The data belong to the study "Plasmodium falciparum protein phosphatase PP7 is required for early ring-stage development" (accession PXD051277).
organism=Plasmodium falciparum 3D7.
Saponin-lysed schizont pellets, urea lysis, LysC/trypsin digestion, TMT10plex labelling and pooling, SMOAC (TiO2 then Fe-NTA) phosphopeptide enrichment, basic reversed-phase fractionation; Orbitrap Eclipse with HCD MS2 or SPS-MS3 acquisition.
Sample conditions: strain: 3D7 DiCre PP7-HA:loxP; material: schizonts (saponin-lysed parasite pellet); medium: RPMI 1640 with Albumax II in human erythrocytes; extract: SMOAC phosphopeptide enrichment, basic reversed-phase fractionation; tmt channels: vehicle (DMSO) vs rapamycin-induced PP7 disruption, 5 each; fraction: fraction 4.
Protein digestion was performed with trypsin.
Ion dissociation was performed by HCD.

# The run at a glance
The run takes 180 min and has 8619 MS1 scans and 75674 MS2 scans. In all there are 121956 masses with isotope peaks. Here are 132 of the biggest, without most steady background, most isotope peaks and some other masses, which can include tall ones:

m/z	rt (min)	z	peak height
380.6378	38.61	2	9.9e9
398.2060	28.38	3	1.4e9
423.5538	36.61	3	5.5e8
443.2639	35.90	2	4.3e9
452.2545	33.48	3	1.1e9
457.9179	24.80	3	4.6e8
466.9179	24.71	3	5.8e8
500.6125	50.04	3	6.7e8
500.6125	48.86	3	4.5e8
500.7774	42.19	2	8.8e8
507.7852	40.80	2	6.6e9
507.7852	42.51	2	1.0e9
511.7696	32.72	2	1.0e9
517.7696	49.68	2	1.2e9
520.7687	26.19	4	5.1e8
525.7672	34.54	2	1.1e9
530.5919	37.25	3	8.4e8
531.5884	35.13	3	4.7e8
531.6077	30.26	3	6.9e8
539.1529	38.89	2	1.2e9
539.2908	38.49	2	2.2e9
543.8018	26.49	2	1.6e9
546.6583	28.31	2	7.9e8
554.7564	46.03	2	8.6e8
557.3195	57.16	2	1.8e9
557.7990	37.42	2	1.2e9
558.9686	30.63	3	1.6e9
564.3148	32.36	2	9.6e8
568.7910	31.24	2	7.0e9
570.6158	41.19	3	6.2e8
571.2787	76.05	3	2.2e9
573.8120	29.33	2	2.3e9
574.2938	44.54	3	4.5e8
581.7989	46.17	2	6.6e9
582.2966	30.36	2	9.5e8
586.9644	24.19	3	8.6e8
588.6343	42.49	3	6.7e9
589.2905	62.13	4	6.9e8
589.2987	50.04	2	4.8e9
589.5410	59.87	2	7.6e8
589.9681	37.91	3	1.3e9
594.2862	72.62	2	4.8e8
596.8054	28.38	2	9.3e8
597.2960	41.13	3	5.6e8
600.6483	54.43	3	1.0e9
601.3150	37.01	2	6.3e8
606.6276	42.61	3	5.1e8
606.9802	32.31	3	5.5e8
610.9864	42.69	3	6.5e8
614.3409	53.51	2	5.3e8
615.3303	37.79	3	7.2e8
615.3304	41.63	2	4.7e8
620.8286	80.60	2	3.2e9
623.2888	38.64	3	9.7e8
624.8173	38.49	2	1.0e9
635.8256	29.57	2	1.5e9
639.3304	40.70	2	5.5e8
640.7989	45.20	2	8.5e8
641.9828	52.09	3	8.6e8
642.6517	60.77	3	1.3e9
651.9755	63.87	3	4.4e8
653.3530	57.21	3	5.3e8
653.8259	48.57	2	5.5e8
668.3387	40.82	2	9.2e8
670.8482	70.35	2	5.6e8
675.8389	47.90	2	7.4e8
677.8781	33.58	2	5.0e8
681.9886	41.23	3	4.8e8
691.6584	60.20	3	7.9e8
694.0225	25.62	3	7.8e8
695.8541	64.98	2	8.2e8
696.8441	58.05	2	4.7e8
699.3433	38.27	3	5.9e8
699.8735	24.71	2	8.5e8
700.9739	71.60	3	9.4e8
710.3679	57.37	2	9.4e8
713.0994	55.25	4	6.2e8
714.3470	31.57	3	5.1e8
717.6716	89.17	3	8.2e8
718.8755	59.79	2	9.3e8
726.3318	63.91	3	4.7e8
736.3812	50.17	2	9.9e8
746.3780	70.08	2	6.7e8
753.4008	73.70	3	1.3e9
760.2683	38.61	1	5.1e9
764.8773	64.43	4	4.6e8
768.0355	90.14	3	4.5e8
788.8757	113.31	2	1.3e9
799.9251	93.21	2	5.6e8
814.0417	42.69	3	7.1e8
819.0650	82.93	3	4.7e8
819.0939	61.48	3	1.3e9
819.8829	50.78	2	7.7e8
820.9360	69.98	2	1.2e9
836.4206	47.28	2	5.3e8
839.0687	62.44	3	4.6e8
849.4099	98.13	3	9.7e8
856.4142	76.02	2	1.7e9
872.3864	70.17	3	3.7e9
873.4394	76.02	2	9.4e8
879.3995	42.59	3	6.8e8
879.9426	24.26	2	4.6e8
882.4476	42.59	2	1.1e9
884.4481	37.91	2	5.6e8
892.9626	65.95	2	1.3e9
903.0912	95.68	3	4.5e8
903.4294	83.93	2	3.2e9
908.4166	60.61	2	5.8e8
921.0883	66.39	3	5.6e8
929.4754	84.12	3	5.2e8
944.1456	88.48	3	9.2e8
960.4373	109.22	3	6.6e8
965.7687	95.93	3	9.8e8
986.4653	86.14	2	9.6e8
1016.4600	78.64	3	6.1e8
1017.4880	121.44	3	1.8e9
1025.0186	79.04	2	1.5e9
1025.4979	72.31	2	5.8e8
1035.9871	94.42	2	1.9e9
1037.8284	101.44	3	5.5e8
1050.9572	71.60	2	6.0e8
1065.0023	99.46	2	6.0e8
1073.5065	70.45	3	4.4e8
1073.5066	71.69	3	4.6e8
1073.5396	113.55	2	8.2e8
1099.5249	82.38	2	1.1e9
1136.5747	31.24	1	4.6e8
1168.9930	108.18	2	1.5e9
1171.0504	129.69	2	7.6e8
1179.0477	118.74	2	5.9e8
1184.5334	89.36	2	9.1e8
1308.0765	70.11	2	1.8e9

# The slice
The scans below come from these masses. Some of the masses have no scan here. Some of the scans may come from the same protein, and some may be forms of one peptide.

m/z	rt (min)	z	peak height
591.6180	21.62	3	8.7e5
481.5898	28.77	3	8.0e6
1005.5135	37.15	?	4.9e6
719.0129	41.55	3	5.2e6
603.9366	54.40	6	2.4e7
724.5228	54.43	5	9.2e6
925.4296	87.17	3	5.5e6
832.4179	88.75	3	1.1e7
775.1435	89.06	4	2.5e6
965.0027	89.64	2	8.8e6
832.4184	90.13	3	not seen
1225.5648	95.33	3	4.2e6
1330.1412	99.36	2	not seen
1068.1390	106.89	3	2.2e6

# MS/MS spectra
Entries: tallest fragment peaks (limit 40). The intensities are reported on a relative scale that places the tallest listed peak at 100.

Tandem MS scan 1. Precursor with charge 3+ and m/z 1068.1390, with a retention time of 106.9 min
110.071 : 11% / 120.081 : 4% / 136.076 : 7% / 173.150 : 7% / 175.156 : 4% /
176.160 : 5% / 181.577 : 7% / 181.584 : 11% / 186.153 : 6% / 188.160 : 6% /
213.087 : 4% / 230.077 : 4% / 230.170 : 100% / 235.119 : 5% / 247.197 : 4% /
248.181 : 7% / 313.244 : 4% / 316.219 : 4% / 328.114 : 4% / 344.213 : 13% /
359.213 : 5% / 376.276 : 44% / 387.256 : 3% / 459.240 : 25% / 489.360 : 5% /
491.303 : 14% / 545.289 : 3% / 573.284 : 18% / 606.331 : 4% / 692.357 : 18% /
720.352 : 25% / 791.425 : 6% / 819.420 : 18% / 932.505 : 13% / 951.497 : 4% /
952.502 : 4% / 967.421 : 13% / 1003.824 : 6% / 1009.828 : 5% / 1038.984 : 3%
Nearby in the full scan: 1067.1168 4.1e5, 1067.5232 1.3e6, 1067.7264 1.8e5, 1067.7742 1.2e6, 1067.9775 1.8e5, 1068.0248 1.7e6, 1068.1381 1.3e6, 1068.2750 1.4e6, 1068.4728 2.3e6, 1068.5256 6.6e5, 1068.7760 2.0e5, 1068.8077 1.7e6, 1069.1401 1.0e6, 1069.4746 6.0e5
Peak identities: 376.276 = y(1) +K[+229.1629], 491.303 = y(2) +D, 606.331 = y(3) +D, 344.213 = b(1) +[+229.1629]-N, 459.240 = b(2) +D, 573.284 = b(3) +N, 720.352 = b(4) +F, 819.420 = b(5) +V, 932.505 = b(6) +L, 951.497 = y(6)-98, 316.219 = a(1), 545.289 = a(3), 692.357 = a(4), 791.425 = a(5), 213.087 = internal-PD, 230.077 = internal-DN, 120.081 = imm. F, 136.076 = imm. Y, 230.170 = cleaved tag, 952.502 = y(6)-98+i
Plausible peptides:
- [+229.1629]-NDNFVLPDNNDEVRS[+79.9663]DYS[+79.9663]IDDK[+229.1629]: moderate, 75%
- [+229.1629]-NDNFVLPDNNDEVRSDY[+79.9663]S[+79.9663]IDDK[+229.1629]: very low, 5%
- [+229.1629]-NDNFVLPDNNDEVRS[+79.9663]DY[+79.9663]SIDDK[+229.1629]: very low, 5%
The doubt is over which residue is modified.
Source protein: DEAD box helicase, putative (PF3D7_1324500, Q8IE72)

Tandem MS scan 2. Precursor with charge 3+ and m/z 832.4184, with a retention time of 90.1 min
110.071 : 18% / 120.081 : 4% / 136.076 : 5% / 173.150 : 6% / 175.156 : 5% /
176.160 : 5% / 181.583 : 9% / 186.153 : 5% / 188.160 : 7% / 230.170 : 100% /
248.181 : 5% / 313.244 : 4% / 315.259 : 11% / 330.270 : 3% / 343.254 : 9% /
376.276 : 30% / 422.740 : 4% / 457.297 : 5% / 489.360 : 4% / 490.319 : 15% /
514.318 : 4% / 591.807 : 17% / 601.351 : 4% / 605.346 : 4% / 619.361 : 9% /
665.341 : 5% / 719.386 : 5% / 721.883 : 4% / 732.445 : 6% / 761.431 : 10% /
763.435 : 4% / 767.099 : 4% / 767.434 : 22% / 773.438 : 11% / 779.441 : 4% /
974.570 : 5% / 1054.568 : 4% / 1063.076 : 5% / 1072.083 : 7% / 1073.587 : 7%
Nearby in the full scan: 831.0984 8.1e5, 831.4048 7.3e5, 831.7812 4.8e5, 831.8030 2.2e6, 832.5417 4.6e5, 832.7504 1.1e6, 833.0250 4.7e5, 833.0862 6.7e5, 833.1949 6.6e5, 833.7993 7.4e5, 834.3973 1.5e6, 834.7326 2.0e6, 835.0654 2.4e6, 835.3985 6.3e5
Peak identities: 376.276 = y(1) +K[+229.1629], 490.319 = y(2) +N, 619.361 = y(3) +E, 732.445 = y(4) +I, 974.570 = y(6) +EL, 343.254 = b(1) +[+229.1629]-I, 457.297 = b(2) +N, 514.318 = b(3) +G, 601.351 = b(4) +S, 315.259 = a(1), 230.170 = cleaved tag
Plausible peptides:
- [+229.1629]-INGSS[+79.9663]S[+79.9663]NK[+229.1629]DELIENK[+229.1629]: low, 40%
- [+229.1629]-INGS[+79.9663]S[+79.9663]SNK[+229.1629]DELIENK[+229.1629]: very low, 30%
- [+229.1629]-INGS[+79.9663]SS[+79.9663]NK[+229.1629]DELIENK[+229.1629]: very low, 25%
The doubt is over which residue is modified.
Source protein: Splicing factor 1 (PF3D7_1321700, Q8IE99)

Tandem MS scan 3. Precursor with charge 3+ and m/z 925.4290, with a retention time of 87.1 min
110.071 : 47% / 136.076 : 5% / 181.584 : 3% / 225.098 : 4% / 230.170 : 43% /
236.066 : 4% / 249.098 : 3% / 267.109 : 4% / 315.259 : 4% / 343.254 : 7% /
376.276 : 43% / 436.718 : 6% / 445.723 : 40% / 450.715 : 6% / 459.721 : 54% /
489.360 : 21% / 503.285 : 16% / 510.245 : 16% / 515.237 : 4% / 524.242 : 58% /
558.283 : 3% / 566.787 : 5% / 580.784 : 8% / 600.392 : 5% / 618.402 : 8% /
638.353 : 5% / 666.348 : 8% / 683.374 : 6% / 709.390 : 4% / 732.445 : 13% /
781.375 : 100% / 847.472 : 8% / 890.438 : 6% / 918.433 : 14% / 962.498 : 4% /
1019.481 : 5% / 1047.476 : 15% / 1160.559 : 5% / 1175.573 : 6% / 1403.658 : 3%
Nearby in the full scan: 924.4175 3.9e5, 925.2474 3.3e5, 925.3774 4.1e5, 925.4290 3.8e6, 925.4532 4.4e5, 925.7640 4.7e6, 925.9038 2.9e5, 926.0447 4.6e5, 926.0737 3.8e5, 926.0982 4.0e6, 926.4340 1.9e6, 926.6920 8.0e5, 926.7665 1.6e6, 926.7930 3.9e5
Peak identities: 376.276 = y(1) +K[+229.1629], 489.360 = y(2) +I, 618.402 = y(3) +E, 732.445 = y(4) +N, 847.472 = y(5) +D, 962.498 = y(6) +D, 343.254 = b(1) +[+229.1629]-L, 503.285 = b(2) +C[+57.0215], 666.348 = b(3) +Y, 781.375 = b(4) +D, 918.433 = b(5) +H, 459.721 = b(5)^2, 1047.476 = b(6) +E, 524.242 = b(6)^2, 1160.559 = b(7) +I, 580.784 = b(7)^2, 600.392 = y(3)-18, 1175.573 = y(9)-98, 1403.658 = y(11)-98, 450.715 = b(5)-18^2, 515.237 = b(6)-18^2, 315.259 = a(1), 638.353 = a(3), 890.438 = a(5), 1019.481 = a(6), 249.098 = internal-HE-18, 267.109 = internal-HE, 110.071 = imm. H, 136.076 = imm. Y, 230.170 = cleaved tag
Plausible peptides:
- [+229.1629]-LC[+57.0215]YDHEIINNGSS[+79.9663]DDNEIK[+229.1629]: low, 55%
- [+229.1629]-LC[+57.0215]YDHEIINNGS[+79.9663]SDDNEIK[+229.1629]: low, 45%
The doubt is over which residue is modified.
Source protein: 18S rRNA aminocarboxypropyltransferase (PF3D7_1220500, Q8I5K8)

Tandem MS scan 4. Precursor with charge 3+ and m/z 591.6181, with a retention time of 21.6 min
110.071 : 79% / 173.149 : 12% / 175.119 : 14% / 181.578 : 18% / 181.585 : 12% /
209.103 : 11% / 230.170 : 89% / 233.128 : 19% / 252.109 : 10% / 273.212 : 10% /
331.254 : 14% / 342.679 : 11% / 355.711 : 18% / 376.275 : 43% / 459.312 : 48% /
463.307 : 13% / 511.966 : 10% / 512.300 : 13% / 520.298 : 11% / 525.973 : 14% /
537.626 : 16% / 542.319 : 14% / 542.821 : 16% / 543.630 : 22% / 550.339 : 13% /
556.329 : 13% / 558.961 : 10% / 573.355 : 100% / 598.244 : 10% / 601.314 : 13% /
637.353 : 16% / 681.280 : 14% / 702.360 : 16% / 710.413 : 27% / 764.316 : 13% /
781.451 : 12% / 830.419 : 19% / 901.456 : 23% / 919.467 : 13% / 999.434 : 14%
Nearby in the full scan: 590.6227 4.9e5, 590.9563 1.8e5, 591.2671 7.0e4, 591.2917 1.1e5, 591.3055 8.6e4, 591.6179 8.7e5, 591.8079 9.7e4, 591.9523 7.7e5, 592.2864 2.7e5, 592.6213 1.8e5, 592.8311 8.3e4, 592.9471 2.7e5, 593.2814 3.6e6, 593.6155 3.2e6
Peak identities: 376.275 = y(1) +K[+229.1629], 637.353 = y(3) +NM[+15.9949], 598.244 = b(3) +[+229.1629]-S[+79.9663]SN, 999.434 = b(7), 459.312 = y(2)-64, 573.355 = y(3)-64, 710.413 = y(4)-64, 781.451 = y(5)-64, 601.314 = b(4)-98, 681.280 = b(4)-18, 702.360 = b(5)-98, 830.419 = b(6)-98, 901.456 = b(7)-98, 558.961 = parent-98^3, 110.071 = imm. H, 230.170 = cleaved tag
Plausible peptides:
- [+229.1629]-S[+79.9663]SNTTQAHNM[+15.9949]K[+229.1629]: moderate, 65%
- [+229.1629]-SS[+79.9663]NTTQAHNM[+15.9949]K[+229.1629]: very low, 30%
The doubt is over which residue is modified.
Source protein: Ribonuclease, putative (PF3D7_1009200, Q8IJV3)

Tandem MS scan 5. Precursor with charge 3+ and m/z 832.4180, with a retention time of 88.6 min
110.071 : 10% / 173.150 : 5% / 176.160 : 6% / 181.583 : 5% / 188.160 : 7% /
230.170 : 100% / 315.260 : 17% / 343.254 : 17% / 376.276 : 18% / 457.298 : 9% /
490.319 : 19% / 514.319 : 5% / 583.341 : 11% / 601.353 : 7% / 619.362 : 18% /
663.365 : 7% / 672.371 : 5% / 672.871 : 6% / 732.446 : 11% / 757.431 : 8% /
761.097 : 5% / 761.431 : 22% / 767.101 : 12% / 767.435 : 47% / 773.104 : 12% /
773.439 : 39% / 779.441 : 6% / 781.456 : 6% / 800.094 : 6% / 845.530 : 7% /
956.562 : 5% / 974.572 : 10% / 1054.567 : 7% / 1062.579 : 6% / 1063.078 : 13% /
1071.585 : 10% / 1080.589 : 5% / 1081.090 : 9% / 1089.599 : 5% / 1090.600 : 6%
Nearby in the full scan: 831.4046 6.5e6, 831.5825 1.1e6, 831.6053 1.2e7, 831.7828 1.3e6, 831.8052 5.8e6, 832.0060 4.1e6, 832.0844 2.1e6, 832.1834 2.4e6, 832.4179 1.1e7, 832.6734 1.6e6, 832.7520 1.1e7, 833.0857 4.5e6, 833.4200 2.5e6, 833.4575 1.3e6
Peak identities: 376.276 = y(1) +K[+229.1629], 490.319 = y(2) +N, 619.362 = y(3) +E, 732.446 = y(4) +I, 845.530 = y(5) +L, 974.572 = y(6) +E, 1089.599 = y(7) +D, 343.254 = b(1) +[+229.1629]-I, 457.298 = b(2) +N, 514.319 = b(3) +G, 601.353 = y(3)-18, 956.562 = y(6)-18, 1071.585 = y(7)-18, 583.341 = b(4)-98, 315.260 = a(1), 230.170 = cleaved tag, 1090.600 = y(7)+i
Plausible peptides:
- [+229.1629]-INGS[+79.9663]SS[+79.9663]NK[+229.1629]DELIENK[+229.1629]: very low, 35%
- [+229.1629]-INGS[+79.9663]S[+79.9663]SNK[+229.1629]DELIENK[+229.1629]: very low, 35%
- [+229.1629]-INGSS[+79.9663]S[+79.9663]NK[+229.1629]DELIENK[+229.1629]: very low, 25%
The doubt is over which residue is modified.
Source protein: Splicing factor 1 (PF3D7_1321700, Q8IE99)

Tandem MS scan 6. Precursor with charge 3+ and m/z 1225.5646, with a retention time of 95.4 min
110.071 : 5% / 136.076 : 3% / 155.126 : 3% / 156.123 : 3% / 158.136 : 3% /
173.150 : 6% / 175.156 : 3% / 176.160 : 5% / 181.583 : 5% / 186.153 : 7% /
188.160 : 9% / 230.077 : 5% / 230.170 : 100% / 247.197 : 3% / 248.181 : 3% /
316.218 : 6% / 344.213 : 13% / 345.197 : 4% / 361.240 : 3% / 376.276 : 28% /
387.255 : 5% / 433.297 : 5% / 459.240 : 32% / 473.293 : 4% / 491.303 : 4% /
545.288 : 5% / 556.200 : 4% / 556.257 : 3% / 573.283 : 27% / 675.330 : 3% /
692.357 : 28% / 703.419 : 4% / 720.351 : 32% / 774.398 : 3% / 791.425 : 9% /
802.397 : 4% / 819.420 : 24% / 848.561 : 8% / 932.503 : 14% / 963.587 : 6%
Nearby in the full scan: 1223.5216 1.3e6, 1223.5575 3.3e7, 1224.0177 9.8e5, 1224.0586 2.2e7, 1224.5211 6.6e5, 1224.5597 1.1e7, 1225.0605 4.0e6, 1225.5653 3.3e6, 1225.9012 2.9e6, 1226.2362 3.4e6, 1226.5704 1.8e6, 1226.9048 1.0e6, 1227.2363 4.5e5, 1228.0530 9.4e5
Peak identities: 376.276 = y(1) +K[+229.1629], 491.303 = y(2) +D, 848.561 = y(3) +K[+229.1629], 963.587 = y(4) +D, 344.213 = b(1) +[+229.1629]-N, 459.240 = b(2) +D, 573.283 = b(3) +N, 720.351 = b(4) +F, 819.420 = b(5) +V, 932.503 = b(6) +L, 473.293 = y(2)-18, 556.257 = b(3)-17, 802.397 = b(5)-17, 316.218 = a(1), 545.288 = a(3), 692.357 = a(4), 791.425 = a(5), 230.077 = internal-DN, 556.200 = internal-PDNND, 136.076 = imm. Y, 230.170 = cleaved tag
Plausible peptides:
- [+229.1629]-NDNFVLPDNNDEVRS[+79.9663]DYS[+79.9663]IDDK[+229.1629]DK[+229.1629]: very low, 35%
- [+229.1629]-NDNFVLPDNNDEVRS[+79.9663]DY[+79.9663]SIDDK[+229.1629]DK[+229.1629]: very low, 25%
- [+229.1629]-NDNFVLPDNNDEVRSDY[+79.9663]S[+79.9663]IDDK[+229.1629]DK[+229.1629]: very low, 25%
The doubt is over which residue is modified.
Source protein: DEAD box helicase, putative (PF3D7_1324500, Q8IE72)

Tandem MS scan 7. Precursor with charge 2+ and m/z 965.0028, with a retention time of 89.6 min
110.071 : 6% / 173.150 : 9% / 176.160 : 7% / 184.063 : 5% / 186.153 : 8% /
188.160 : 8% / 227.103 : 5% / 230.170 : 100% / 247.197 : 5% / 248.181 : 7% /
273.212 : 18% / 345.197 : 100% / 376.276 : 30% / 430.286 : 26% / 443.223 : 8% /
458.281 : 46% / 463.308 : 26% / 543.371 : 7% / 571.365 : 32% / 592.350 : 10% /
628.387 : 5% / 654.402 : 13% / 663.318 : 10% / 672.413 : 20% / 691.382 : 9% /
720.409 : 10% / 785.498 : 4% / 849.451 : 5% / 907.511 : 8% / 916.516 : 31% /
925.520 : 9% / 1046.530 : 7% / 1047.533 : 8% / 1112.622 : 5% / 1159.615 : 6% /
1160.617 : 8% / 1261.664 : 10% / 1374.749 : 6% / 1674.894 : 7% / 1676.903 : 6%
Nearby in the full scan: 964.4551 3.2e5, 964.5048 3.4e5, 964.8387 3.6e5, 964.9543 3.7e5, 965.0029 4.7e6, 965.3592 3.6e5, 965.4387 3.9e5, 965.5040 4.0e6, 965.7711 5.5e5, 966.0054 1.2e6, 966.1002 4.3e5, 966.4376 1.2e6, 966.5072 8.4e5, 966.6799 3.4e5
Peak identities: 376.276 = y(1) +K[+229.1629], 463.308 = y(2) +S, 592.350 = y(3) +E, 720.409 = y(4) +Q, 849.451 = y(5) +E, 345.197 = b(1) +[+229.1629]-D, 458.281 = b(2) +I, 571.365 = b(3) +L, 672.413 = b(4) +T, 785.498 = b(5) +L, 1046.530 = y(7)-98, 1159.615 = y(8)-98, 654.402 = b(4)-18, 430.286 = a(2), 543.371 = a(3), 230.170 = cleaved tag, 1047.533 = y(7)-98+i, 1160.617 = y(8)-98+i
Plausible peptides:
- [+229.1629]-DILTLS[+79.9663]QEQESK[+229.1629]: very high, 99%
Source protein: phosphoenolpyruvate carboxykinase (ATP) (PF3D7_1342800, Q8IDR1)

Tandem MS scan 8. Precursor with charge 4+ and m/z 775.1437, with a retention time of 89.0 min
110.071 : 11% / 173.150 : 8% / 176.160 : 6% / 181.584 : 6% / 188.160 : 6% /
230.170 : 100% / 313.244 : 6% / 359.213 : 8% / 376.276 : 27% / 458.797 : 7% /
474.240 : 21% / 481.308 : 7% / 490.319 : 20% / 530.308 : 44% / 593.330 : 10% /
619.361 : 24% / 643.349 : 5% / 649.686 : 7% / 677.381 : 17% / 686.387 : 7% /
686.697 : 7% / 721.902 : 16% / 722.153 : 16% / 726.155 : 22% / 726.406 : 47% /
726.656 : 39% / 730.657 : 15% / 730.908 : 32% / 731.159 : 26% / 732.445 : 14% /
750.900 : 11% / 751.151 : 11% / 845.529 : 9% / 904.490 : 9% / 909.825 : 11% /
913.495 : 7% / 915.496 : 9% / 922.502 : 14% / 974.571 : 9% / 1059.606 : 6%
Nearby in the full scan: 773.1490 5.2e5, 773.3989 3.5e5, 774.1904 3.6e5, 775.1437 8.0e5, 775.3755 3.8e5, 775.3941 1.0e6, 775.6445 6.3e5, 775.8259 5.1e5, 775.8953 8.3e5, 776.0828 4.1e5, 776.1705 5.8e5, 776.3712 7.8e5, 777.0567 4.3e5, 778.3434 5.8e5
Peak identities: 376.276 = y(1) +K[+229.1629], 490.319 = y(2) +N, 619.361 = y(3) +E, 732.445 = y(4) +I, 845.529 = y(5) +L, 974.571 = y(6) +E, 359.213 = b(1) +[+229.1629]-E, 474.240 = b(2) +D, 1059.606 = b(5) +K[+229.1629]IN[+0.9840], 530.308 = b(5)^2, 593.330 = b(7)-98^2, 230.170 = cleaved tag
Plausible peptides:
- [+229.1629]-EDK[+229.1629]IN[+0.9840]GS[+79.9663]S[+79.9663]SNK[+229.1629]DELIENK[+229.1629]: high, 90%
Source protein: Splicing factor 1 (PF3D7_1321700, Q8IE99)

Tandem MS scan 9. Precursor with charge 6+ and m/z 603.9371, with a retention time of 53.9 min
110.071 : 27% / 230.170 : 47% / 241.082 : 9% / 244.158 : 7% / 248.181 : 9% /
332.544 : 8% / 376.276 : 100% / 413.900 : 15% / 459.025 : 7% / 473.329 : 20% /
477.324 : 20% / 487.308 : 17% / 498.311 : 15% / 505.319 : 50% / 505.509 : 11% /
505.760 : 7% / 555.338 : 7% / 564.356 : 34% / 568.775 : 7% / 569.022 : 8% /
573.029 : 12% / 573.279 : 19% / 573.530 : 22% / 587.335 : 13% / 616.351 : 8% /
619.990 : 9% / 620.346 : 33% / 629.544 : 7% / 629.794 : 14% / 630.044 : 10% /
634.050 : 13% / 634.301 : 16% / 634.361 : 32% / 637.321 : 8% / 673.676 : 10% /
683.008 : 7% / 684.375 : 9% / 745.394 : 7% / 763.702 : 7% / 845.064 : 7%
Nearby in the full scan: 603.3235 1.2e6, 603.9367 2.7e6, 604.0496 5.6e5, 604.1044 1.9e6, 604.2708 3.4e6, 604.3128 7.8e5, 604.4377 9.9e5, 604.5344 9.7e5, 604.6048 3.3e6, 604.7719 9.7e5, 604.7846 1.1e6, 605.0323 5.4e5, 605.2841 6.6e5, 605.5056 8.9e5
Peak identities: 376.276 = y(1) +K[+229.1629], 505.319 = y(2) +E, 634.361 = y(3) +E, 498.311 = b(4)^2, 332.544 = b(4)^3, 620.346 = b(6)^2 +ED, 413.900 = b(6)^3, 684.375 = b(7)^2 +Q, 487.308 = y(2)-18, 244.158 = y(2)-18^2, 616.351 = y(3)-18, 745.394 = y(4)-17, 110.071 = imm. H, 230.170 = cleaved tag
Plausible peptides:
- [+229.1629]-RK[+229.1629]HDEDQHS[+79.9663]EHS[+79.9663]HQDQDEQEEK[+229.1629]: high, 90%
Source protein: Nucleolar protein 56 (PF3D7_1118500, Q8III3)

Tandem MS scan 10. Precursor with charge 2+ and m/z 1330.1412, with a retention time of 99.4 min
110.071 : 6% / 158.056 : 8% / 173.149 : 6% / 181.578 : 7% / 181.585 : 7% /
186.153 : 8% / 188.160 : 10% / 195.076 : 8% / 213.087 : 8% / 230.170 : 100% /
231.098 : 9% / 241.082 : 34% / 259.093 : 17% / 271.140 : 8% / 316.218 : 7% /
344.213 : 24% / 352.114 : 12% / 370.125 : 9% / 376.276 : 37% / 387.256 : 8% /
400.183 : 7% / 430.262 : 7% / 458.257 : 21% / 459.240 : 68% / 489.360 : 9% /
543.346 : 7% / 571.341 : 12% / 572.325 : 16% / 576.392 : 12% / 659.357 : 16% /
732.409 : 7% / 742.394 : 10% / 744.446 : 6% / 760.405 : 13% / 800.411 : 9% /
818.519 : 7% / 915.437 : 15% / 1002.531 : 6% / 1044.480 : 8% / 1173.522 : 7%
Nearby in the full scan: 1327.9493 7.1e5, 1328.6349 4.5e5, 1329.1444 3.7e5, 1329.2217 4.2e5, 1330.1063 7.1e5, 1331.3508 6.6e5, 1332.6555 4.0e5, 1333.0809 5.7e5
Peak identities: 376.276 = y(1) +K[+229.1629], 489.360 = y(2) +I, 576.392 = y(3) +S, 818.519 = y(5) +IE, 1044.480 = y(16)^2, 344.213 = b(1) +[+229.1629]-N, 459.240 = b(2) +D, 572.325 = b(3) +I, 659.357 = b(4) +S, 760.405 = b(5) +T, 1002.531 = b(7) +IE, 742.394 = b(5)-18, 316.218 = a(1), 732.409 = a(5), 230.170 = cleaved tag
Plausible peptides:
- [+229.1629]-NDISTIEGEENNT[+79.9663]DIESIK[+229.1629]: very high, 99%
Source protein: Nucleolar preribosomal GTPase, putative (PF3D7_0528800, Q8I3H9)

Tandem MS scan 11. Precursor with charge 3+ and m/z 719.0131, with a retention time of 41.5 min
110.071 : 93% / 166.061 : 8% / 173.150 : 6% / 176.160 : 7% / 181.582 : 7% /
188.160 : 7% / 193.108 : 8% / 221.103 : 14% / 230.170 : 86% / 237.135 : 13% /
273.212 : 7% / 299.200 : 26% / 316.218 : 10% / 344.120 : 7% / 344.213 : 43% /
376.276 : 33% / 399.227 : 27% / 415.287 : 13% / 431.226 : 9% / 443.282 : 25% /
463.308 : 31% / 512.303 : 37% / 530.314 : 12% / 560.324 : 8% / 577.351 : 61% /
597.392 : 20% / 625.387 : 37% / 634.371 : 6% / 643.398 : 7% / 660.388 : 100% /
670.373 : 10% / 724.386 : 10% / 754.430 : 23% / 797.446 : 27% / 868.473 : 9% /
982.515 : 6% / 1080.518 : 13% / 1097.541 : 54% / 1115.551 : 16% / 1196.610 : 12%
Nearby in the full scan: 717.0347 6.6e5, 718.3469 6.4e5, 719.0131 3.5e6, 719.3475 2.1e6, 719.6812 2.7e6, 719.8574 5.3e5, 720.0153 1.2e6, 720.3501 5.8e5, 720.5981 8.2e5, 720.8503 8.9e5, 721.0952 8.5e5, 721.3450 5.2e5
Peak identities: 376.276 = y(1) +K[+229.1629], 463.308 = y(2) +S, 577.351 = y(3) +N, 724.386 = y(4) +M[+15.9949], 431.226 = y(5)^2 +H, 344.213 = b(1) +[+229.1629]-N, 443.282 = b(2) +V, 560.324 = y(3)-17, 660.388 = y(4)-64, 797.446 = y(5)-64, 399.227 = y(5)-64^2, 512.303 = b(3)-98, 625.387 = b(4)-98, 754.430 = b(5)-98, 868.473 = b(6)-98, 982.515 = b(7)-98, 1097.541 = b(8)-98, 1196.610 = b(9)-98, 316.218 = a(1), 415.287 = a(2), 237.135 = internal-VH, 344.120 = internal-NND, 110.071 = imm. H, 230.170 = cleaved tag
Plausible peptides:
- [+229.1629]-NVS[+79.9663]IENNDVHM[+15.9949]NSK[+229.1629]: very high, 99%
Source protein: 18S rRNA aminocarboxypropyltransferase (PF3D7_1220500, Q8I5K8)

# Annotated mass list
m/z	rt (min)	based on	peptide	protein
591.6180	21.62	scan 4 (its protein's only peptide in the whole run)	[+229.1629]-S[+79.9663]SNTTQAHNM[+15.9949]K[+229.1629] (site uncertain)	Ribonuclease, putative (Q8IJV3) (rests on one peptide)
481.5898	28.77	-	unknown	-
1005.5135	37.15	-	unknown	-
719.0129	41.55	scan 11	[+229.1629]-NVS[+79.9663]IENNDVHM[+15.9949]NSK[+229.1629]	18S rRNA aminocarboxypropyltransferase (Q8I5K8)
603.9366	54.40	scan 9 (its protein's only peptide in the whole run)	[+229.1629]-RK[+229.1629]HDEDQHS[+79.9663]EHS[+79.9663]HQDQDEQEEK[+229.1629]	Nucleolar protein 56 (Q8III3) (rests on one peptide)
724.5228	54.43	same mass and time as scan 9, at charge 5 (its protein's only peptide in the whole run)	[+229.1629]-RK[+229.1629]HDEDQHS[+79.9663]EHS[+79.9663]HQDQDEQEEK[+229.1629]	Nucleolar protein 56 (Q8III3) (rests on one peptide)
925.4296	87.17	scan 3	[+229.1629]-LC[+57.0215]YDHEIINNGSS[+79.9663]DDNEIK[+229.1629] (site uncertain)	18S rRNA aminocarboxypropyltransferase (Q8I5K8)
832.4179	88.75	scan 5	[+229.1629]-INGS[+79.9663]SS[+79.9663]NK[+229.1629]DELIENK[+229.1629] (site uncertain)	Splicing factor 1 (Q8IE99)
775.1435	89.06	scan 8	[+229.1629]-EDK[+229.1629]IN[+0.9840]GS[+79.9663]S[+79.9663]SNK[+229.1629]DELIENK[+229.1629]	Splicing factor 1 (Q8IE99)
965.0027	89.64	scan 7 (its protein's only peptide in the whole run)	[+229.1629]-DILTLS[+79.9663]QEQESK[+229.1629]	phosphoenolpyruvate carboxykinase (ATP) (Q8IDR1) (rests on one peptide)
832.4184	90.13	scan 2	[+229.1629]-INGSS[+79.9663]S[+79.9663]NK[+229.1629]DELIENK[+229.1629] (site uncertain)	Splicing factor 1 (Q8IE99)
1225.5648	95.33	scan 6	[+229.1629]-NDNFVLPDNNDEVRS[+79.9663]DYS[+79.9663]IDDK[+229.1629]DK[+229.1629] (site uncertain)	DEAD box helicase, putative (Q8IE72)
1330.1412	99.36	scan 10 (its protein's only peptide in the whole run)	[+229.1629]-NDISTIEGEENNT[+79.9663]DIESIK[+229.1629]	Nucleolar preribosomal GTPase, putative (Q8I3H9) (rests on one peptide)
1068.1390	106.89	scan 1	[+229.1629]-NDNFVLPDNNDEVRS[+79.9663]DYS[+79.9663]IDDK[+229.1629] (site uncertain)	DEAD box helicase, putative (Q8IE72)

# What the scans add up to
- Scans 1 and 6: 2 peptides of DEAD box helicase, putative (PF3D7_1324500, Q8IE72). These scans cover residues 197-220 of its 1099 residues.
- Scans 2, 5 and 8: 2 peptides of Splicing factor 1 (PF3D7_1321700, Q8IE99). These scans cover residues 21-38 of its 864 residues.
- Scans 3 and 11: 2 peptides of 18S rRNA aminocarboxypropyltransferase (PF3D7_1220500, Q8I5K8). These scans cover residues 48-61 and 114-132 of its 318 residues.